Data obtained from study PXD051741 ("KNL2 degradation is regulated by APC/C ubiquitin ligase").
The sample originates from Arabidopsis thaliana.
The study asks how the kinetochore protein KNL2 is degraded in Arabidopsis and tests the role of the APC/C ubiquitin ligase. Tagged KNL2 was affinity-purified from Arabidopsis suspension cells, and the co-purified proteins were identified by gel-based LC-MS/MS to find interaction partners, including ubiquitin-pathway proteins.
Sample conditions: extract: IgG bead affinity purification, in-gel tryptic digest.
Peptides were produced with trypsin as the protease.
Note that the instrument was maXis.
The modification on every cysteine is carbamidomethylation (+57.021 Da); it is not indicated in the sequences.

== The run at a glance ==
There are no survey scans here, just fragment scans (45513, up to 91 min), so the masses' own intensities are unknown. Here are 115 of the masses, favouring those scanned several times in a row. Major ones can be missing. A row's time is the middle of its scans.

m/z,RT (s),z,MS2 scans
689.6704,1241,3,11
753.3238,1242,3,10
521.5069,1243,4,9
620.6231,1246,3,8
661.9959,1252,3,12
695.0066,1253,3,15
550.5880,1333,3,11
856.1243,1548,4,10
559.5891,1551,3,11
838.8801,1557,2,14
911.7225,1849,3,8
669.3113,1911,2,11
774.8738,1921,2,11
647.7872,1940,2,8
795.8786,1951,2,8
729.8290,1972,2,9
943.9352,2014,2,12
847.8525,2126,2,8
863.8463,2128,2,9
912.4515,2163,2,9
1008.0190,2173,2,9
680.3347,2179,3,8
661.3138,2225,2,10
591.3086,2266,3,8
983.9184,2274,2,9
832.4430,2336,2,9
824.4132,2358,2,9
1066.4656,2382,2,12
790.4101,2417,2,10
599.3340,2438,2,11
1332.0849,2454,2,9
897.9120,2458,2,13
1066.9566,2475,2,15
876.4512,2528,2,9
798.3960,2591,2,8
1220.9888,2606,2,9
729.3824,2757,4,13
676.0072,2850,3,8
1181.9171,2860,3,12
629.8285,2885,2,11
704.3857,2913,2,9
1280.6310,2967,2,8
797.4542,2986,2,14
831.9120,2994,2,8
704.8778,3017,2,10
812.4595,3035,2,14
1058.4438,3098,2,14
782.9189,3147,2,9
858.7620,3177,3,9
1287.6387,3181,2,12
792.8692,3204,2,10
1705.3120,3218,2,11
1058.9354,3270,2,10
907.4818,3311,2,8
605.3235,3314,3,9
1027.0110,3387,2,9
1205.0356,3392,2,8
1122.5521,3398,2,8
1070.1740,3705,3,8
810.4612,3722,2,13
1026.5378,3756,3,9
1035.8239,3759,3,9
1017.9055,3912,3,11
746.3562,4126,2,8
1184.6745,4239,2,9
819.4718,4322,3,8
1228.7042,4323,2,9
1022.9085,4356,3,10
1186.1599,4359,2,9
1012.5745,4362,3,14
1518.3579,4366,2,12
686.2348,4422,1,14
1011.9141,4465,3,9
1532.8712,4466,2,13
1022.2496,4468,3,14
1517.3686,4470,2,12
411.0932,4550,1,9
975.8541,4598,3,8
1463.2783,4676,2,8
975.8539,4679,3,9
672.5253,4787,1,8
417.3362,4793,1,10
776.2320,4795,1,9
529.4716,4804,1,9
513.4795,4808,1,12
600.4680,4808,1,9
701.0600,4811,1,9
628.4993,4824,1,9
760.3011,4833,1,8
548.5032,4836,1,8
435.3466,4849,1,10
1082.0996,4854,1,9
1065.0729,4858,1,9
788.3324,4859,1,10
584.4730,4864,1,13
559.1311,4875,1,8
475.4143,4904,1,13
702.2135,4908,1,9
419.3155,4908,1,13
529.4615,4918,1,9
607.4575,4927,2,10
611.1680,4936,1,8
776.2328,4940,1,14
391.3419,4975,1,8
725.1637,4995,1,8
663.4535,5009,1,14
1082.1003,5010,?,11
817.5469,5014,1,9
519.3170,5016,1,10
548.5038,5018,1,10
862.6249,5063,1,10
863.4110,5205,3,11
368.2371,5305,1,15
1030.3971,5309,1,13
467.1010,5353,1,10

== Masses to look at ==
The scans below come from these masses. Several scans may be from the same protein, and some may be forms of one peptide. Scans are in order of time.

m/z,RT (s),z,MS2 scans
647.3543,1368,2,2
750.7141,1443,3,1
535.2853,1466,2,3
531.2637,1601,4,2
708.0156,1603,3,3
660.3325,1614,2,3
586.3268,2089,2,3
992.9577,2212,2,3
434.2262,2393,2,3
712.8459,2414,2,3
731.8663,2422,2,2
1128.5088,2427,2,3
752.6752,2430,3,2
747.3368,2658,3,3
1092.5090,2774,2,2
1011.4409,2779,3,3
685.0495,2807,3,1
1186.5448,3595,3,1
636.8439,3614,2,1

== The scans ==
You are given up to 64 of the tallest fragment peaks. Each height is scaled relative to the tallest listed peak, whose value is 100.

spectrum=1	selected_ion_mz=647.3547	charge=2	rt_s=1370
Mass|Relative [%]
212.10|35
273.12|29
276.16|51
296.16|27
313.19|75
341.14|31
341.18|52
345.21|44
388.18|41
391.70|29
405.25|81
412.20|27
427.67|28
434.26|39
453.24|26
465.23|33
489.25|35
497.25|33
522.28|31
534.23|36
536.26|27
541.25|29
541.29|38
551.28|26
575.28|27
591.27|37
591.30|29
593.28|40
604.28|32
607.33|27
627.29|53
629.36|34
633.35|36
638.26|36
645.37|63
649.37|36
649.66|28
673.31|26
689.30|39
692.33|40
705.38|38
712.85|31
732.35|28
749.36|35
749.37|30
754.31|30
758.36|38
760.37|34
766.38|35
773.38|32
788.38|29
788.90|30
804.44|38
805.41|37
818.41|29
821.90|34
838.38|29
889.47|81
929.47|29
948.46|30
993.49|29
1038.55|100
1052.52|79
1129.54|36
Plausible peptides: {"LKYPSSSSVTPK": 0.90}
Peak identities: 345.21 -> y3 | 705.38 -> y7 | 889.47 -> y9 | 1052.52 -> y10 | 405.25 -> b3

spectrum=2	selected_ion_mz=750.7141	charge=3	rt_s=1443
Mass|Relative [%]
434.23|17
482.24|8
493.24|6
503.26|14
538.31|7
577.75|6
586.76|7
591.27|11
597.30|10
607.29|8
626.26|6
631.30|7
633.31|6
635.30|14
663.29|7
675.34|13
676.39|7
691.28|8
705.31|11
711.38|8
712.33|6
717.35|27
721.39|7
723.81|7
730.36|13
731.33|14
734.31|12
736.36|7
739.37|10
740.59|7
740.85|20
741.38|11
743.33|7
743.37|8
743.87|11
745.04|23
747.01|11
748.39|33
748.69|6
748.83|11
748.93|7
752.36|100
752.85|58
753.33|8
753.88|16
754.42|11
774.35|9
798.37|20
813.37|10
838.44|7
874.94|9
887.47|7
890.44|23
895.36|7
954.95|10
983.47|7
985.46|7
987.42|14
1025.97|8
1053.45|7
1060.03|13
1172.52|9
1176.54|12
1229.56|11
Plausible peptides: {"KVNEPSIPTSAYHSHVPSSGR": 0.90}
Peak identities: 503.26 -> y5 | 739.37 -> y7 | 482.24 -> y9++ | 890.44 -> y17++ | 954.95 -> y18++ | 721.39 -> y7-H2O | 745.04 -> parent-NH3+++

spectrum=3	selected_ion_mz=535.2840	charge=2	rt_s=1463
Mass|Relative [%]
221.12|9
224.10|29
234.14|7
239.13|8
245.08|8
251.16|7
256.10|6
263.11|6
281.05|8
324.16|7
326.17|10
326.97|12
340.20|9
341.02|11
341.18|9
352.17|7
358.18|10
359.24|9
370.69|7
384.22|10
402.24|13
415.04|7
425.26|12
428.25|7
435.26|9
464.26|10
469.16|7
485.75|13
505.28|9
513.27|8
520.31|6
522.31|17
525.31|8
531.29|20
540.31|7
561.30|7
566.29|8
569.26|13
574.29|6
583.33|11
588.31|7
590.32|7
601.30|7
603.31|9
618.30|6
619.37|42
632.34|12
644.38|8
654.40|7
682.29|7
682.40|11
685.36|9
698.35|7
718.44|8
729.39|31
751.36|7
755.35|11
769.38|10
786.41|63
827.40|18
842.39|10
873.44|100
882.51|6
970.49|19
Plausible peptides: {"VPSGPTENLR": 0.99}
Peak identities: 402.24 -> y3 | 531.29 -> y4 | 632.34 -> y5 | 729.39 -> y6 | 786.41 -> y7 | 873.44 -> y8 | 970.49 -> y9 | 485.75 -> y9++ | 341.18 -> b4 | 769.38 -> y7-NH3 | 569.26 -> int PSGPTE

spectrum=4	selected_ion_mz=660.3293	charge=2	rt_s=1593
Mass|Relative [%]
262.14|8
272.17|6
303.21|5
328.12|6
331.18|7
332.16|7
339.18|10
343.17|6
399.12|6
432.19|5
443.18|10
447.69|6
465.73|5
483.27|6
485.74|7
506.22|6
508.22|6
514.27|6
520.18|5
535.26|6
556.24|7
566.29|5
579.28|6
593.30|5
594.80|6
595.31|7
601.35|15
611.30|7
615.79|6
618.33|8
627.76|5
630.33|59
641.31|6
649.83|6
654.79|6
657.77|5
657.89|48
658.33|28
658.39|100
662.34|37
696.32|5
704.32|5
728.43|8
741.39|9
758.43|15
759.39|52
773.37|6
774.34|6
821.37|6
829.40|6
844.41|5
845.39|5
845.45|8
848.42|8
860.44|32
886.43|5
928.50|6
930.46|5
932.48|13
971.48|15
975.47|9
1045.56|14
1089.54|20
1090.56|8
Plausible peptides: {"VMTQTPSEEIGK": 0.75, "something unlisted": 0.25}
Peak identities: 662.34 -> y6 | 759.39 -> y7 | 860.44 -> y8 | 1089.54 -> y10 | 658.33 -> b6 | 971.48 -> y9-NH3 | 485.74 -> y9-H2O++ | 443.18 -> int PSEE

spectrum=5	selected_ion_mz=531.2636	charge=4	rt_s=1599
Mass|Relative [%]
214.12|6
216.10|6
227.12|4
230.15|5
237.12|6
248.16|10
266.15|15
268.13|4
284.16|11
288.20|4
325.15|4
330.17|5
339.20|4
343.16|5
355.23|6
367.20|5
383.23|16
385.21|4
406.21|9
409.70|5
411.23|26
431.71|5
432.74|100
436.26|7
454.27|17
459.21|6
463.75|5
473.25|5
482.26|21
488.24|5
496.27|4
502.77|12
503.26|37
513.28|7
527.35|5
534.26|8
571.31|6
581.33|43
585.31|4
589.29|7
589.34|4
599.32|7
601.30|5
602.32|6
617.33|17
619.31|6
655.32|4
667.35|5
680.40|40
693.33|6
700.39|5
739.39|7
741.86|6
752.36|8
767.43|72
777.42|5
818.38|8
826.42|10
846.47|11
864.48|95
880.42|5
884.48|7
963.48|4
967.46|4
Plausible peptides: {"VNEPSIPTSAYHSHVPSSGR": 0.90}
Peak identities: 406.21 -> y4 | 503.26 -> y5 | 602.32 -> y6 | 739.39 -> y7 | 826.42 -> y8 | 963.48 -> y9 | 693.33 -> y13++ | 741.86 -> y14++ | 214.12 -> b2 | 343.16 -> b3 | 585.31 -> y6-NH3 | 325.15 -> b3-H2O

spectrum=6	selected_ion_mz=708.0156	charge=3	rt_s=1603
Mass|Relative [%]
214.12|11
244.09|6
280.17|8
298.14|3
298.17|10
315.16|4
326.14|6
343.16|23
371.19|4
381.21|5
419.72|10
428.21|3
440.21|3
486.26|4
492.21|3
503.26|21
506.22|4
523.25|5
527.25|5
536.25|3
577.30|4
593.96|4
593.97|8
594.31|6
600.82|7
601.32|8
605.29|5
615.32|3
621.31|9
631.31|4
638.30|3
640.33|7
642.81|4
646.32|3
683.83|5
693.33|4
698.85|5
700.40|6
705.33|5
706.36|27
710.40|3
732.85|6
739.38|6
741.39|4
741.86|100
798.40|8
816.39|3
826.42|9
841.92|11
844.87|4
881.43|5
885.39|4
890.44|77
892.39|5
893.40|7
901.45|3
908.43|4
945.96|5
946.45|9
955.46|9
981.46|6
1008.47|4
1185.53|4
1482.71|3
Same neutral mass as scan 5, at another charge and at about the same time. Recurring here: that scan's b2, b3, y5, y7, y8, y13++ and y14++.
Plausible peptides: {"VNEPSIPTSAYHSHVPSSGR": 0.99}
Peak identities: 503.26 -> y5 | 739.38 -> y7 | 826.42 -> y8 | 642.81 -> y12++ | 693.33 -> y13++ | 1482.71 -> y14 | 741.86 -> y14++ | 798.40 -> y15++ | 841.92 -> y16++ | 890.44 -> y17++ | 593.97 -> y17+++ | 214.12 -> b2 | 343.16 -> b3 | 440.21 -> b4 | 527.25 -> b5 | 640.33 -> b6 | 945.96 -> b18++ | 946.45 -> y9-NH3 | 732.85 -> y14-H2O++ | 881.43 -> y17-H2O++ | 326.14 -> b3-NH3 | 908.43 -> b9-NH3 | 244.09 -> int NE | 371.19 -> int VPSS

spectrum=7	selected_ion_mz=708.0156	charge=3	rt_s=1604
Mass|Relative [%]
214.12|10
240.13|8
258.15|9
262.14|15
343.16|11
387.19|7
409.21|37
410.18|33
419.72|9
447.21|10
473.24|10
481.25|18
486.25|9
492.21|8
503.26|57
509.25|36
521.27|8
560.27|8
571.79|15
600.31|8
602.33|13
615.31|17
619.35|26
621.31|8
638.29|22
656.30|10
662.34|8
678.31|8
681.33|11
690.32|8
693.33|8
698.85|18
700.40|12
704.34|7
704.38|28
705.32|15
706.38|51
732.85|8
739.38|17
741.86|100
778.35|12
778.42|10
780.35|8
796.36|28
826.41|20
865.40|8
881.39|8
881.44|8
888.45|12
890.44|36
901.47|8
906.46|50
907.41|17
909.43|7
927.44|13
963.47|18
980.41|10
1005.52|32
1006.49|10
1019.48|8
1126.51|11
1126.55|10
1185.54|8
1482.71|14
The same precursor as scan 6 and at about the same time. Recurring here: that scan's b3, y5, y7, y8, y13++, y14, y14++ and y17++.
Plausible peptides: {"VNEPSIPTSAYHSHVPSSGR": 0.99}
Peak identities: 503.26 -> y5 | 602.33 -> y6 | 739.38 -> y7 | 826.41 -> y8 | 963.47 -> y9 | 1126.55 -> y10 | 693.33 -> y13++ | 1482.71 -> y14 | 741.86 -> y14++ | 890.44 -> y17++ | 214.12 -> b2 | 343.16 -> b3 | 473.24 -> y9-H2O++ | 732.85 -> y14-H2O++ | 881.44 -> y17-H2O++
Likely interfering peptide: GQSHVEASPLFDK (2+, m/z 707.85): 262.14 -> y2 | 409.21 -> y3 | 410.18 -> b4 | 509.25 -> b5 | 619.35 -> y5 | 638.29 -> b6 | 706.38 -> y6 | 796.36 -> b8 | 906.46 -> y8 | 1005.52 -> y9 | 1006.49 -> b10

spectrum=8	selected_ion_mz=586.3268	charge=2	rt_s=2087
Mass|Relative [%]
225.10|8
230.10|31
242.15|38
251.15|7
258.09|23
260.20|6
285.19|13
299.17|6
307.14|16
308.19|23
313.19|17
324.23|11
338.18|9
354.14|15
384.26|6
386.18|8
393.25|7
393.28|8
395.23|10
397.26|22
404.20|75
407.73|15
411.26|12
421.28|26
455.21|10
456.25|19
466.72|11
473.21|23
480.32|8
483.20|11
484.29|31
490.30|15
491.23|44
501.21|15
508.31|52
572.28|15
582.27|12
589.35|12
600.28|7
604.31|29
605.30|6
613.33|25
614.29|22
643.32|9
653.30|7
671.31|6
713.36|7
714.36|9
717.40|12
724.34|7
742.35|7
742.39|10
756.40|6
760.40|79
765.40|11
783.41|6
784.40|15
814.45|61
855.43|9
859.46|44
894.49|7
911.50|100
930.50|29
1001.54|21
Plausible peptides: {"GLAAVFESHLK": 0.99}
Peak identities: 260.20 -> y2 | 397.26 -> y3 | 484.29 -> y4 | 613.33 -> y5 | 760.40 -> y6 | 859.46 -> y7 | 930.50 -> y8 | 1001.54 -> y9 | 242.15 -> b3 | 313.19 -> b4 | 742.39 -> y6-H2O | 285.19 -> a4 | 338.18 -> int SHL | 354.14 -> int ESH | 501.21 -> int FESH

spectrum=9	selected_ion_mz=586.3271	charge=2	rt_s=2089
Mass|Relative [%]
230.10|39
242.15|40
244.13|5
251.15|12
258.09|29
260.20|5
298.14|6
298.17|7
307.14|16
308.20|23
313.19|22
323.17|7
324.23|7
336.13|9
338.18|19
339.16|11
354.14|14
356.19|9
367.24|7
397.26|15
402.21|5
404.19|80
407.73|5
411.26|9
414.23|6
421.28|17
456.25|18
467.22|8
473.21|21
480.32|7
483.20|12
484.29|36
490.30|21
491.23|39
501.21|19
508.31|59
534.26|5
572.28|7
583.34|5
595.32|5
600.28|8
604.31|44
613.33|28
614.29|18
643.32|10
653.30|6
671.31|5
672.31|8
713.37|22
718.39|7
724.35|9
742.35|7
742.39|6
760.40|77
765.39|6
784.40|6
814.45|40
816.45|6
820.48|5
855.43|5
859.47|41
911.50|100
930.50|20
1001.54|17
The same precursor as scan 8 and at about the same time. The peaks in common include scan 8's y2, y3, y4, y5, y6, y7, y8 and y9.
Plausible peptides: {"GLAAVFESHLK": 0.99}
Peak identities: 260.20 -> y2 | 397.26 -> y3 | 484.29 -> y4 | 613.33 -> y5 | 760.40 -> y6 | 859.47 -> y7 | 930.50 -> y8 | 1001.54 -> y9 | 242.15 -> b3 | 313.19 -> b4 | 595.32 -> y5-H2O | 742.39 -> y6-H2O | 336.13 -> int ESH-H2O | 354.14 -> int ESH | 501.21 -> int FESH

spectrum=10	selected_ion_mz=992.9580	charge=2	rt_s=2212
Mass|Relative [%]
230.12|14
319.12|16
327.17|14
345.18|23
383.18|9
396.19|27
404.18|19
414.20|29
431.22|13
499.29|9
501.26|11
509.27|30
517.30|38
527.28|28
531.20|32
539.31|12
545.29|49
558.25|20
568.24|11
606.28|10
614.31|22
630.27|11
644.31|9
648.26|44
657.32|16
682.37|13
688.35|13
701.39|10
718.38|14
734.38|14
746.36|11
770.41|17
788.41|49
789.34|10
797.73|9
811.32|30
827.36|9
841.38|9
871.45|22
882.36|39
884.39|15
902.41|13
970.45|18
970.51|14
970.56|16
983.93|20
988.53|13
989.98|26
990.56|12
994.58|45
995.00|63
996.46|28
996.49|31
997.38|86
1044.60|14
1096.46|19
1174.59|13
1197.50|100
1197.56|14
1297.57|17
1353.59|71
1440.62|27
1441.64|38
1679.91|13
Plausible peptides: {"ISSGSISGVTVDAYEDDNR": 0.99}
Peak identities: 404.18 -> y3 | 648.26 -> y5 | 811.32 -> y6 | 882.36 -> y7 | 997.38 -> y8 | 1096.46 -> y9 | 1197.50 -> y10 | 1353.59 -> y12 | 1440.62 -> y13 | 345.18 -> b4 | 545.29 -> b6 | 788.41 -> b9 | 988.53 -> b11 | 1174.59 -> b13 | 884.39 -> y17-NH3++ | 327.17 -> b4-H2O | 414.20 -> b5-H2O | 527.28 -> b6-H2O | 614.31 -> b7-H2O | 770.41 -> b9-H2O | 871.45 -> b10-H2O | 970.51 -> b11-H2O | 517.30 -> a6 | 319.12 -> int SSGS

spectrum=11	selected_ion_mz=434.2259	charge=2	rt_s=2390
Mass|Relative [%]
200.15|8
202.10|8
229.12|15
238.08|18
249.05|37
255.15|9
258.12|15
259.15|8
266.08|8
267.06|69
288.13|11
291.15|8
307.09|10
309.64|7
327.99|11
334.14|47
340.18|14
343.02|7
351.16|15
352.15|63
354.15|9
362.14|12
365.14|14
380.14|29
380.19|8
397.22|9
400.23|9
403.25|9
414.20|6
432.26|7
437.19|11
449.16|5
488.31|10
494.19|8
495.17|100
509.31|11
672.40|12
Plausible peptides: unidentified

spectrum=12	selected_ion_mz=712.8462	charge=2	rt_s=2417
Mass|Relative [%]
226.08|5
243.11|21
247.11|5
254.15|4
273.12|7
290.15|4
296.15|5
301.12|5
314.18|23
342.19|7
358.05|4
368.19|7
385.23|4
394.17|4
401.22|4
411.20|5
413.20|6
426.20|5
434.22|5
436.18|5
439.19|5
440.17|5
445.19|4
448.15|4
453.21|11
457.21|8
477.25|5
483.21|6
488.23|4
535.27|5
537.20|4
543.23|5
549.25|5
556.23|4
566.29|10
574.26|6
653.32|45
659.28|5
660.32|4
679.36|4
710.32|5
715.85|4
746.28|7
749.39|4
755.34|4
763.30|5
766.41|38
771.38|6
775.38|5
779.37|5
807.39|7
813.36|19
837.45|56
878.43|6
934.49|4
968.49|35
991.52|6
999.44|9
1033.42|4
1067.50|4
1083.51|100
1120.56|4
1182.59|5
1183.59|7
Plausible peptides: {"AGNVDMALSLYDR": 0.99}
Peak identities: 290.15 -> y2 | 453.21 -> y3 | 566.29 -> y4 | 653.32 -> y5 | 766.41 -> y6 | 837.45 -> y7 | 968.49 -> y8 | 1083.51 -> y9 | 1182.59 -> y10 | 243.11 -> b3 | 457.21 -> b5 | 659.28 -> b7 | 273.12 -> y2-NH3 | 749.39 -> y6-NH3 | 226.08 -> b3-NH3 | 439.19 -> b5-H2O | 440.17 -> b5-NH3 | 755.34 -> b8-NH3 | 1183.59 -> y10 isotope
Likely interfering peptide: QYANDNGVDGVWTYDDATK (3+, m/z 711.31): 434.22 -> y4 | 549.25 -> y5 | 763.30 -> b7 | 813.36 -> y7 | 999.44 -> y8

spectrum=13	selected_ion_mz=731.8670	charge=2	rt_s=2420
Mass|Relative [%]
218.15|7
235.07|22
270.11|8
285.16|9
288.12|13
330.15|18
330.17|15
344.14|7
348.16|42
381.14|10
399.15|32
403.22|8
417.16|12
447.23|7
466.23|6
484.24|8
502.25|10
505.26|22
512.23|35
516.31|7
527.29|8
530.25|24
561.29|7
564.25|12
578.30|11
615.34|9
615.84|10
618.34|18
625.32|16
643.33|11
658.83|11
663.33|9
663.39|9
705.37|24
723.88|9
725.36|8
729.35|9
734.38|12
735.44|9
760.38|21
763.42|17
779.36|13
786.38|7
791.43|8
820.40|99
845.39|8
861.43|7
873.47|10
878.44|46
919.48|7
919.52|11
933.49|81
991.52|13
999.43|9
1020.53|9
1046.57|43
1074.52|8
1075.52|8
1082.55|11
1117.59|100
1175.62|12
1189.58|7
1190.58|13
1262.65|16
Plausible peptides: {"EASELIDSIGSDVK": 0.99}
Peak identities: 505.26 -> y5 | 618.34 -> y6 | 705.37 -> y7 | 820.40 -> y8 | 933.49 -> y9 | 1046.57 -> y10 | 1175.62 -> y11 | 1262.65 -> y12 | 288.12 -> b3 | 417.16 -> b4 | 530.25 -> b5 | 643.33 -> b6 | 845.39 -> b8 | 658.83 -> y13-NH3++ | 270.11 -> b3-H2O | 399.15 -> b4-H2O | 512.23 -> b5-H2O | 625.32 -> b6-H2O | 502.25 -> a5 | 330.17 -> int SEL

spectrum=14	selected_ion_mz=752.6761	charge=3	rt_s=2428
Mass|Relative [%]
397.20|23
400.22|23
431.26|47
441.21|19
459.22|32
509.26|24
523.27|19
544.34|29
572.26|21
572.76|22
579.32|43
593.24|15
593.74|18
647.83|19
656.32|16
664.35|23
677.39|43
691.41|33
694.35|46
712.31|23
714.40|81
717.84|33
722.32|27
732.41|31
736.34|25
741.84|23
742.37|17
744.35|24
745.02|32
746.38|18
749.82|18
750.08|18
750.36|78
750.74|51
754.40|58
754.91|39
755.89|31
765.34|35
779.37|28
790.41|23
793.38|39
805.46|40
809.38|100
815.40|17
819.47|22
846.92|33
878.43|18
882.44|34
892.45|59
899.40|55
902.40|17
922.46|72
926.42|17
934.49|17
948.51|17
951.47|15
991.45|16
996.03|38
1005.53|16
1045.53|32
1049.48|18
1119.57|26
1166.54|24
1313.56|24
Plausible peptides: {"ASVNSPTASQM[+15.9949]DELDDFSIGR": 0.90}
Peak identities: 579.32 -> y5 | 694.35 -> y6 | 809.38 -> y7 | 922.46 -> y8 | 1166.54 -> y10 | 1313.56 -> y11 | 899.40 -> y16++ | 1049.48 -> y19++ | 459.22 -> b5 | 815.40 -> b9 | 712.31 -> y12-H2O++ | 441.21 -> b5-H2O | 926.42 -> b10-NH3

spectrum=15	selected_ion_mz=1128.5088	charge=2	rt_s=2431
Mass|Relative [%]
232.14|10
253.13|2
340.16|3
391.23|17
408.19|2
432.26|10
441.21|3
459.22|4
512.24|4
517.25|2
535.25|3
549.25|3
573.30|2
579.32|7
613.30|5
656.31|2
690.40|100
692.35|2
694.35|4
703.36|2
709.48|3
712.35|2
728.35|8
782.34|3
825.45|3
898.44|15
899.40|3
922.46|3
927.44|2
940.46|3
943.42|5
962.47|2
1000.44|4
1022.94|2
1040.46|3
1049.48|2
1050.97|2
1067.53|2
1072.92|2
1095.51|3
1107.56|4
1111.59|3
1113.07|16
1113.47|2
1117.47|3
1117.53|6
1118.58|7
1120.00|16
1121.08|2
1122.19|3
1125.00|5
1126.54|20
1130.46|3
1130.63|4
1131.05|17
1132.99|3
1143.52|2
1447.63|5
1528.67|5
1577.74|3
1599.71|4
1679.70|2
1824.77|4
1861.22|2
Same neutral mass as scan 14, in a different charge state and at about the same time. Recurring here: that scan's b5, y5, y6, y8, y16++ and y19++.
Plausible peptides: {"ASVNSPTASQM[+15.9949]DELDDFSIGR": 0.99}
Peak identities: 232.14 -> y2 | 432.26 -> y4 | 579.32 -> y5 | 694.35 -> y6 | 922.46 -> y8 | 1528.67 -> y13 | 1599.71 -> y14 | 899.40 -> y16++ | 1049.48 -> y19++ | 459.22 -> b5 | 728.35 -> b8 | 1447.63 -> b14 | 1824.77 -> b17 | 1040.46 -> y19-H2O++ | 441.21 -> b5-H2O | 1120.00 -> parent-NH3++

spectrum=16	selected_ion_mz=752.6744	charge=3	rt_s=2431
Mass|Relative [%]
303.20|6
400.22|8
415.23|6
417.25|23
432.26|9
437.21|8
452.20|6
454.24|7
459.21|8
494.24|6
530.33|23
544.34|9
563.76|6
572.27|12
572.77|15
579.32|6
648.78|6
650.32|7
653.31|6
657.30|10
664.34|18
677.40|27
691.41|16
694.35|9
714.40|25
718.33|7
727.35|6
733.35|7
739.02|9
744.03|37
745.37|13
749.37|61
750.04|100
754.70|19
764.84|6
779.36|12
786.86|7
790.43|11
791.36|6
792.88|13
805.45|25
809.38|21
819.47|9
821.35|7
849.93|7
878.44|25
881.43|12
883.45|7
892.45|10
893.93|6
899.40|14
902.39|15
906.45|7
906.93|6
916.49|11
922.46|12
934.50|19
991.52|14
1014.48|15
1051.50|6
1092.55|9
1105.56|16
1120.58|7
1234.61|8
Same neutral mass as scan 15, at another charge and at about the same time. The peaks in common include that scan's b5, y4, y5, y6, y8 and y16++.
Plausible peptides: {"ASVNSPTASQM[+15.9949]DELDDFSIGR": 0.90}
Peak identities: 432.26 -> y4 | 579.32 -> y5 | 694.35 -> y6 | 809.38 -> y7 | 922.46 -> y8 | 1051.50 -> y9 | 657.30 -> y11++ | 764.84 -> y13++ | 899.40 -> y16++ | 459.21 -> b5 | 415.23 -> y4-NH3 | 791.36 -> y7-H2O | 648.78 -> y11-NH3++

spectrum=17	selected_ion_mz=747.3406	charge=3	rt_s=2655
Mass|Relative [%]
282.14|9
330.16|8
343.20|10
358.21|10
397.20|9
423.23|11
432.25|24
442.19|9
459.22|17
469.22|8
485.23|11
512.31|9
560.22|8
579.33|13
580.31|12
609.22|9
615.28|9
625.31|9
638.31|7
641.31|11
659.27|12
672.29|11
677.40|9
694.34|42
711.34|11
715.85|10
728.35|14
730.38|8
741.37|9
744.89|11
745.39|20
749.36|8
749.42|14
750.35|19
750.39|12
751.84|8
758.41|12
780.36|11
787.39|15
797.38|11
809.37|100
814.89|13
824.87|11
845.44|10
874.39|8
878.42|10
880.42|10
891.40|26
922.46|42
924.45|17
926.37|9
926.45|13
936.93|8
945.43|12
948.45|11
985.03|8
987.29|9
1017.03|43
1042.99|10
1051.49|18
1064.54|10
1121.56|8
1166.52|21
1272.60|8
Relative to scan 16, this peptide measures about 16.00 Da lighter. Recurring here: that scan's b5, y4, y5, y6, y7, y8 and y9. Shifted by that mass, divided by the ion's charge: that scan's y16++ to 891.40.
Plausible peptides: {"ASVNSPTASQMDELDDFSIGR": 0.90}
Peak identities: 432.25 -> y4 | 579.33 -> y5 | 694.34 -> y6 | 809.37 -> y7 | 922.46 -> y8 | 1051.49 -> y9 | 1166.52 -> y10 | 891.40 -> y16++ | 459.22 -> b5 | 728.35 -> b8 | 442.19 -> b5-NH3 | 797.38 -> b9-H2O | 485.23 -> int PTASQ

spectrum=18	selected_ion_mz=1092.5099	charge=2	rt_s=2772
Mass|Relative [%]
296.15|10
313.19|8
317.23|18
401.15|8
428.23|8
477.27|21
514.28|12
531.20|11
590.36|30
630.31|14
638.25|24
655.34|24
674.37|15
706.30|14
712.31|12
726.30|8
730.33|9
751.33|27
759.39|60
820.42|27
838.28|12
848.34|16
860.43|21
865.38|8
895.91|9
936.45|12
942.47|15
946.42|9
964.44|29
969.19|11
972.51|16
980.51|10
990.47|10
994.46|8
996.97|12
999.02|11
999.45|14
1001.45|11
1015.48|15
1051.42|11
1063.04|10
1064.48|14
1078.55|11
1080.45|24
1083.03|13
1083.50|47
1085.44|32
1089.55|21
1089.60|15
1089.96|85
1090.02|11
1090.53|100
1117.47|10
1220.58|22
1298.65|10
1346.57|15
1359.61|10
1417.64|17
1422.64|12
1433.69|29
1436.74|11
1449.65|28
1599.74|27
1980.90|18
Plausible peptides: {"FCGCLLNVMTQTPSEEIGK": 0.90}
Peak identities: 759.39 -> y7 | 860.43 -> y8 | 1089.55 -> y10 | 1220.58 -> y11 | 1433.69 -> y13 | 638.25 -> b5 | 751.33 -> b6 | 865.38 -> b7 | 964.44 -> b8 | 1980.90 -> b17 | 848.34 -> b7-NH3 | 946.42 -> b8-H2O | 936.45 -> a8 | 1083.50 -> parent-H2O++

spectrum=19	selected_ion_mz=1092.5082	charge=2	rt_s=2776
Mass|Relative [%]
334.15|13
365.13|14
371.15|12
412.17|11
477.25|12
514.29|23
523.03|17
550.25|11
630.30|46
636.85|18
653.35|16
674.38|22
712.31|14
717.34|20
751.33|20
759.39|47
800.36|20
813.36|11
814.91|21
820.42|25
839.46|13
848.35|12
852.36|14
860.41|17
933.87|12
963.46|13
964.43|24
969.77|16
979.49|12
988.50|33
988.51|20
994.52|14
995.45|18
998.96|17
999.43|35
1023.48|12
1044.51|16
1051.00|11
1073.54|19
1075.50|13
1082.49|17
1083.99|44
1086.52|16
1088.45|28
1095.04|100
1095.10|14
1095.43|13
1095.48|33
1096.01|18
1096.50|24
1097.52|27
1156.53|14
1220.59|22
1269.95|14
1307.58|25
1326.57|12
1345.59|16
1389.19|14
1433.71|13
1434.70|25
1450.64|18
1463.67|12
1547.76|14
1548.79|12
Same precursor as scan 18 and at about the same time. The peaks in common include that scan's b6, b8, y7, y11 and y13.
Plausible peptides: {"FCGCLLNVMTQTPSEEIGK": 0.90}
Peak identities: 759.39 -> y7 | 988.50 -> y9 | 1220.59 -> y11 | 1433.71 -> y13 | 717.34 -> y13++ | 365.13 -> b3 | 751.33 -> b6 | 964.43 -> b8 | 1095.48 -> b9 | 848.35 -> b7-NH3 | 1307.58 -> b11-NH3 | 1083.99 -> parent-NH3++

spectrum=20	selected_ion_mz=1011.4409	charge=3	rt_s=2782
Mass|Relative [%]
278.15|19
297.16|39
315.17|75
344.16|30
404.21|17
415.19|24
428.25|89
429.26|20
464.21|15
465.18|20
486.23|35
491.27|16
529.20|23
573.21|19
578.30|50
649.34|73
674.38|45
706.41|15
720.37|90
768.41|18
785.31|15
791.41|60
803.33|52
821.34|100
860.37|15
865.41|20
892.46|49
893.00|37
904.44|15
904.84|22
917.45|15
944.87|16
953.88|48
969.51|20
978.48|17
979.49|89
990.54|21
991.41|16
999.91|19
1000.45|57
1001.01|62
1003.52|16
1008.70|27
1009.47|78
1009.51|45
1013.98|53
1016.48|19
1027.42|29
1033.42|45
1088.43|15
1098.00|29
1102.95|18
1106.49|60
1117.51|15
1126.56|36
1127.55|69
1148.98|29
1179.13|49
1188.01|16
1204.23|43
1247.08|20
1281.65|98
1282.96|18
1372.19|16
Plausible peptides: {"NQTAAN[+0.9840]GYPDPSSGEDSDVFSTAAASAAAMK": 0.90}
Peak identities: 278.15 -> y2 | 491.27 -> y5 | 578.30 -> y6 | 649.34 -> y7 | 720.37 -> y8 | 791.41 -> y9 | 892.46 -> y10 | 979.49 -> y11 | 1126.56 -> y12 | 1000.45 -> y21++ | 1106.49 -> y23++ | 1188.01 -> y24++ | 344.16 -> b3 | 415.19 -> b4 | 486.23 -> b5 | 821.34 -> b8 | 1033.42 -> b10 | 1098.00 -> y23-NH3++ | 803.33 -> b8-H2O | 315.17 -> int TAAA | 573.21 -> int PSSGED

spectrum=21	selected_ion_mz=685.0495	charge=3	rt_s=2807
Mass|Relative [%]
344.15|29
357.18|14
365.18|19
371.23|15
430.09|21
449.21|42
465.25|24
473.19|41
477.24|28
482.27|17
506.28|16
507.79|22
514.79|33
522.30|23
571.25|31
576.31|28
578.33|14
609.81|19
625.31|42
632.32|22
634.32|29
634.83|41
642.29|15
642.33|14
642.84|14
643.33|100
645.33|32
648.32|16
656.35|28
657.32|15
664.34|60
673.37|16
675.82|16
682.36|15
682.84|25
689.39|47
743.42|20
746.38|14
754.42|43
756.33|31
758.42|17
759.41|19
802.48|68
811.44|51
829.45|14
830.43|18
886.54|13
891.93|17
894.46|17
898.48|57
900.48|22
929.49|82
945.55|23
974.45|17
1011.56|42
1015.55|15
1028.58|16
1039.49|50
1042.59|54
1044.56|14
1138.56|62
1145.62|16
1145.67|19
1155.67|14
Plausible peptides: {"VLRPGGYWILSGPPINWK": 0.90}
Peak identities: 754.42 -> y6 | 811.44 -> y7 | 898.48 -> y8 | 1011.56 -> y9 | 506.28 -> y9++ | 743.42 -> b7 | 929.49 -> b8 | 465.25 -> b8++ | 1042.59 -> b9 | 1155.67 -> b10 | 578.33 -> b10++ | 371.23 -> int ILSG

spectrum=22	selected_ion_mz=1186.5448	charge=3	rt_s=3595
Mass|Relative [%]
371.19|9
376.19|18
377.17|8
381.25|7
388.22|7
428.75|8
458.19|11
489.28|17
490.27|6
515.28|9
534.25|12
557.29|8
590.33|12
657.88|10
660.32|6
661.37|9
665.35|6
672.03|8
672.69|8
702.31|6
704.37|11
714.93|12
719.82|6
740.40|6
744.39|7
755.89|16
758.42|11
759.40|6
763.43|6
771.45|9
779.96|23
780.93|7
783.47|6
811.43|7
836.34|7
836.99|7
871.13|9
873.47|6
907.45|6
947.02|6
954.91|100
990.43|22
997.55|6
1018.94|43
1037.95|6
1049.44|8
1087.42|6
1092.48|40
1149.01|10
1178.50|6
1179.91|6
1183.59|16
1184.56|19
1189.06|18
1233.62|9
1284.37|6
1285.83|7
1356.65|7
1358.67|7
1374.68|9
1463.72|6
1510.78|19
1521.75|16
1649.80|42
Plausible peptides: {"ASSATNIVDDLSSIFGAPASQSGGFQDVDGETEER": 0.90}
Peak identities: 534.25 -> y4 | 1049.44 -> y9 | 954.91 -> y18++ | 990.43 -> y19++ | 1018.94 -> y20++ | 1092.48 -> y21++ | 1149.01 -> y22++ | 744.39 -> b8 | 1374.68 -> b14 | 1521.75 -> b15 | 1649.80 -> b17 | 702.31 -> y6-H2O | 1356.65 -> b14-H2O | 458.19 -> int QDVD

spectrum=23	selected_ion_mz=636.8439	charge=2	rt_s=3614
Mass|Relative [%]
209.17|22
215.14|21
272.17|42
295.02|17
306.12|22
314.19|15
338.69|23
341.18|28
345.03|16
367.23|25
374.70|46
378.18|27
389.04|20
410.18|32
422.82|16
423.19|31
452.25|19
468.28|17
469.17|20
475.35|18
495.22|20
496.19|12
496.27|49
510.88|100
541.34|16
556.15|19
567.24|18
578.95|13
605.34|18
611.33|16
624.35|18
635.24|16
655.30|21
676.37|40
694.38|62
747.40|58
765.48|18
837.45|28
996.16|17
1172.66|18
Plausible peptides: unknown

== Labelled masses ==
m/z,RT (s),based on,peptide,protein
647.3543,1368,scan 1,LKYPSSSSVTPK,Uncharacterized protein (A0A654FDZ1)
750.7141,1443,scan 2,KVNEPSIPTSAYHSHVPSSGR,At4g12770 (or a close relative)
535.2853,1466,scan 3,VPSGPTENLR,At4g12770
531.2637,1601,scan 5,VNEPSIPTSAYHSHVPSSGR,At4g12770 (or a close relative)
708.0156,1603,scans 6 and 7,VNEPSIPTSAYHSHVPSSGR,At4g12770 (or a close relative)
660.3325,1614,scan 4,VMTQTPSEEIGK (uncertain),"P67, if the peptide is right"
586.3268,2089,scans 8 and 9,GLAAVFESHLK,P67
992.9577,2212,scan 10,ISSGSISGVTVDAYEDDNR,At1g26850
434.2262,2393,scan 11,unknown,-
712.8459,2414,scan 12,AGNVDMALSLYDR,P67
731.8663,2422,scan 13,EASELIDSIGSDVK,P67
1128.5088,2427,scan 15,ASVNSPTASQM[+15.9949]DELDDFSIGR,At4g12770 (or a close relative)
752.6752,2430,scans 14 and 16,ASVNSPTASQM[+15.9949]DELDDFSIGR,At4g12770 (or a close relative)
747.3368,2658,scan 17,ASVNSPTASQMDELDDFSIGR,At4g12770 (or a close relative)
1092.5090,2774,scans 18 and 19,FCGCLLNVMTQTPSEEIGK,P67
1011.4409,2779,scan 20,NQTAAN[+0.9840]GYPDPSSGEDSDVFSTAAASAAAMK,At4g12770 (or a close relative)
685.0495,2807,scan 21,VLRPGGYWILSGPPINWK,At1g26850 (or a close relative)
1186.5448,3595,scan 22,ASSATNIVDDLSSIFGAPASQSGGFQDVDGETEER,At4g12770
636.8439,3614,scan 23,unknown,-

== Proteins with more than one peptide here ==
- Scans 2, 3, 5, 6, 7, 14, 15, 16, 17, 20 and 22: 6 peptides of Auxilin-related protein 2 (At4g12770, Q0WQ57). These scans cover residues 387-459, 708-717 and 719-753 of its 891 residues. 4 of the peptides could also come from a close relative.
- Scans 8, 9, 12, 13, 18 and 19: 4 peptides of Pentatricopeptide repeat-containing protein At4g16390, chloroplastic (P67, Q8GWE0). These scans cover residues 258-270, 493-511, 544-557 and 654-664 of its 702 residues. Scan 4 may belong here too.
- Scans 10 and 21: 2 peptides of Probable methyltransferase PMT2 (At1g26850, B9DFI7). These scans cover residues 298-315 and 425-443 of its 616 residues. 1 of the peptides could also come from a close relative.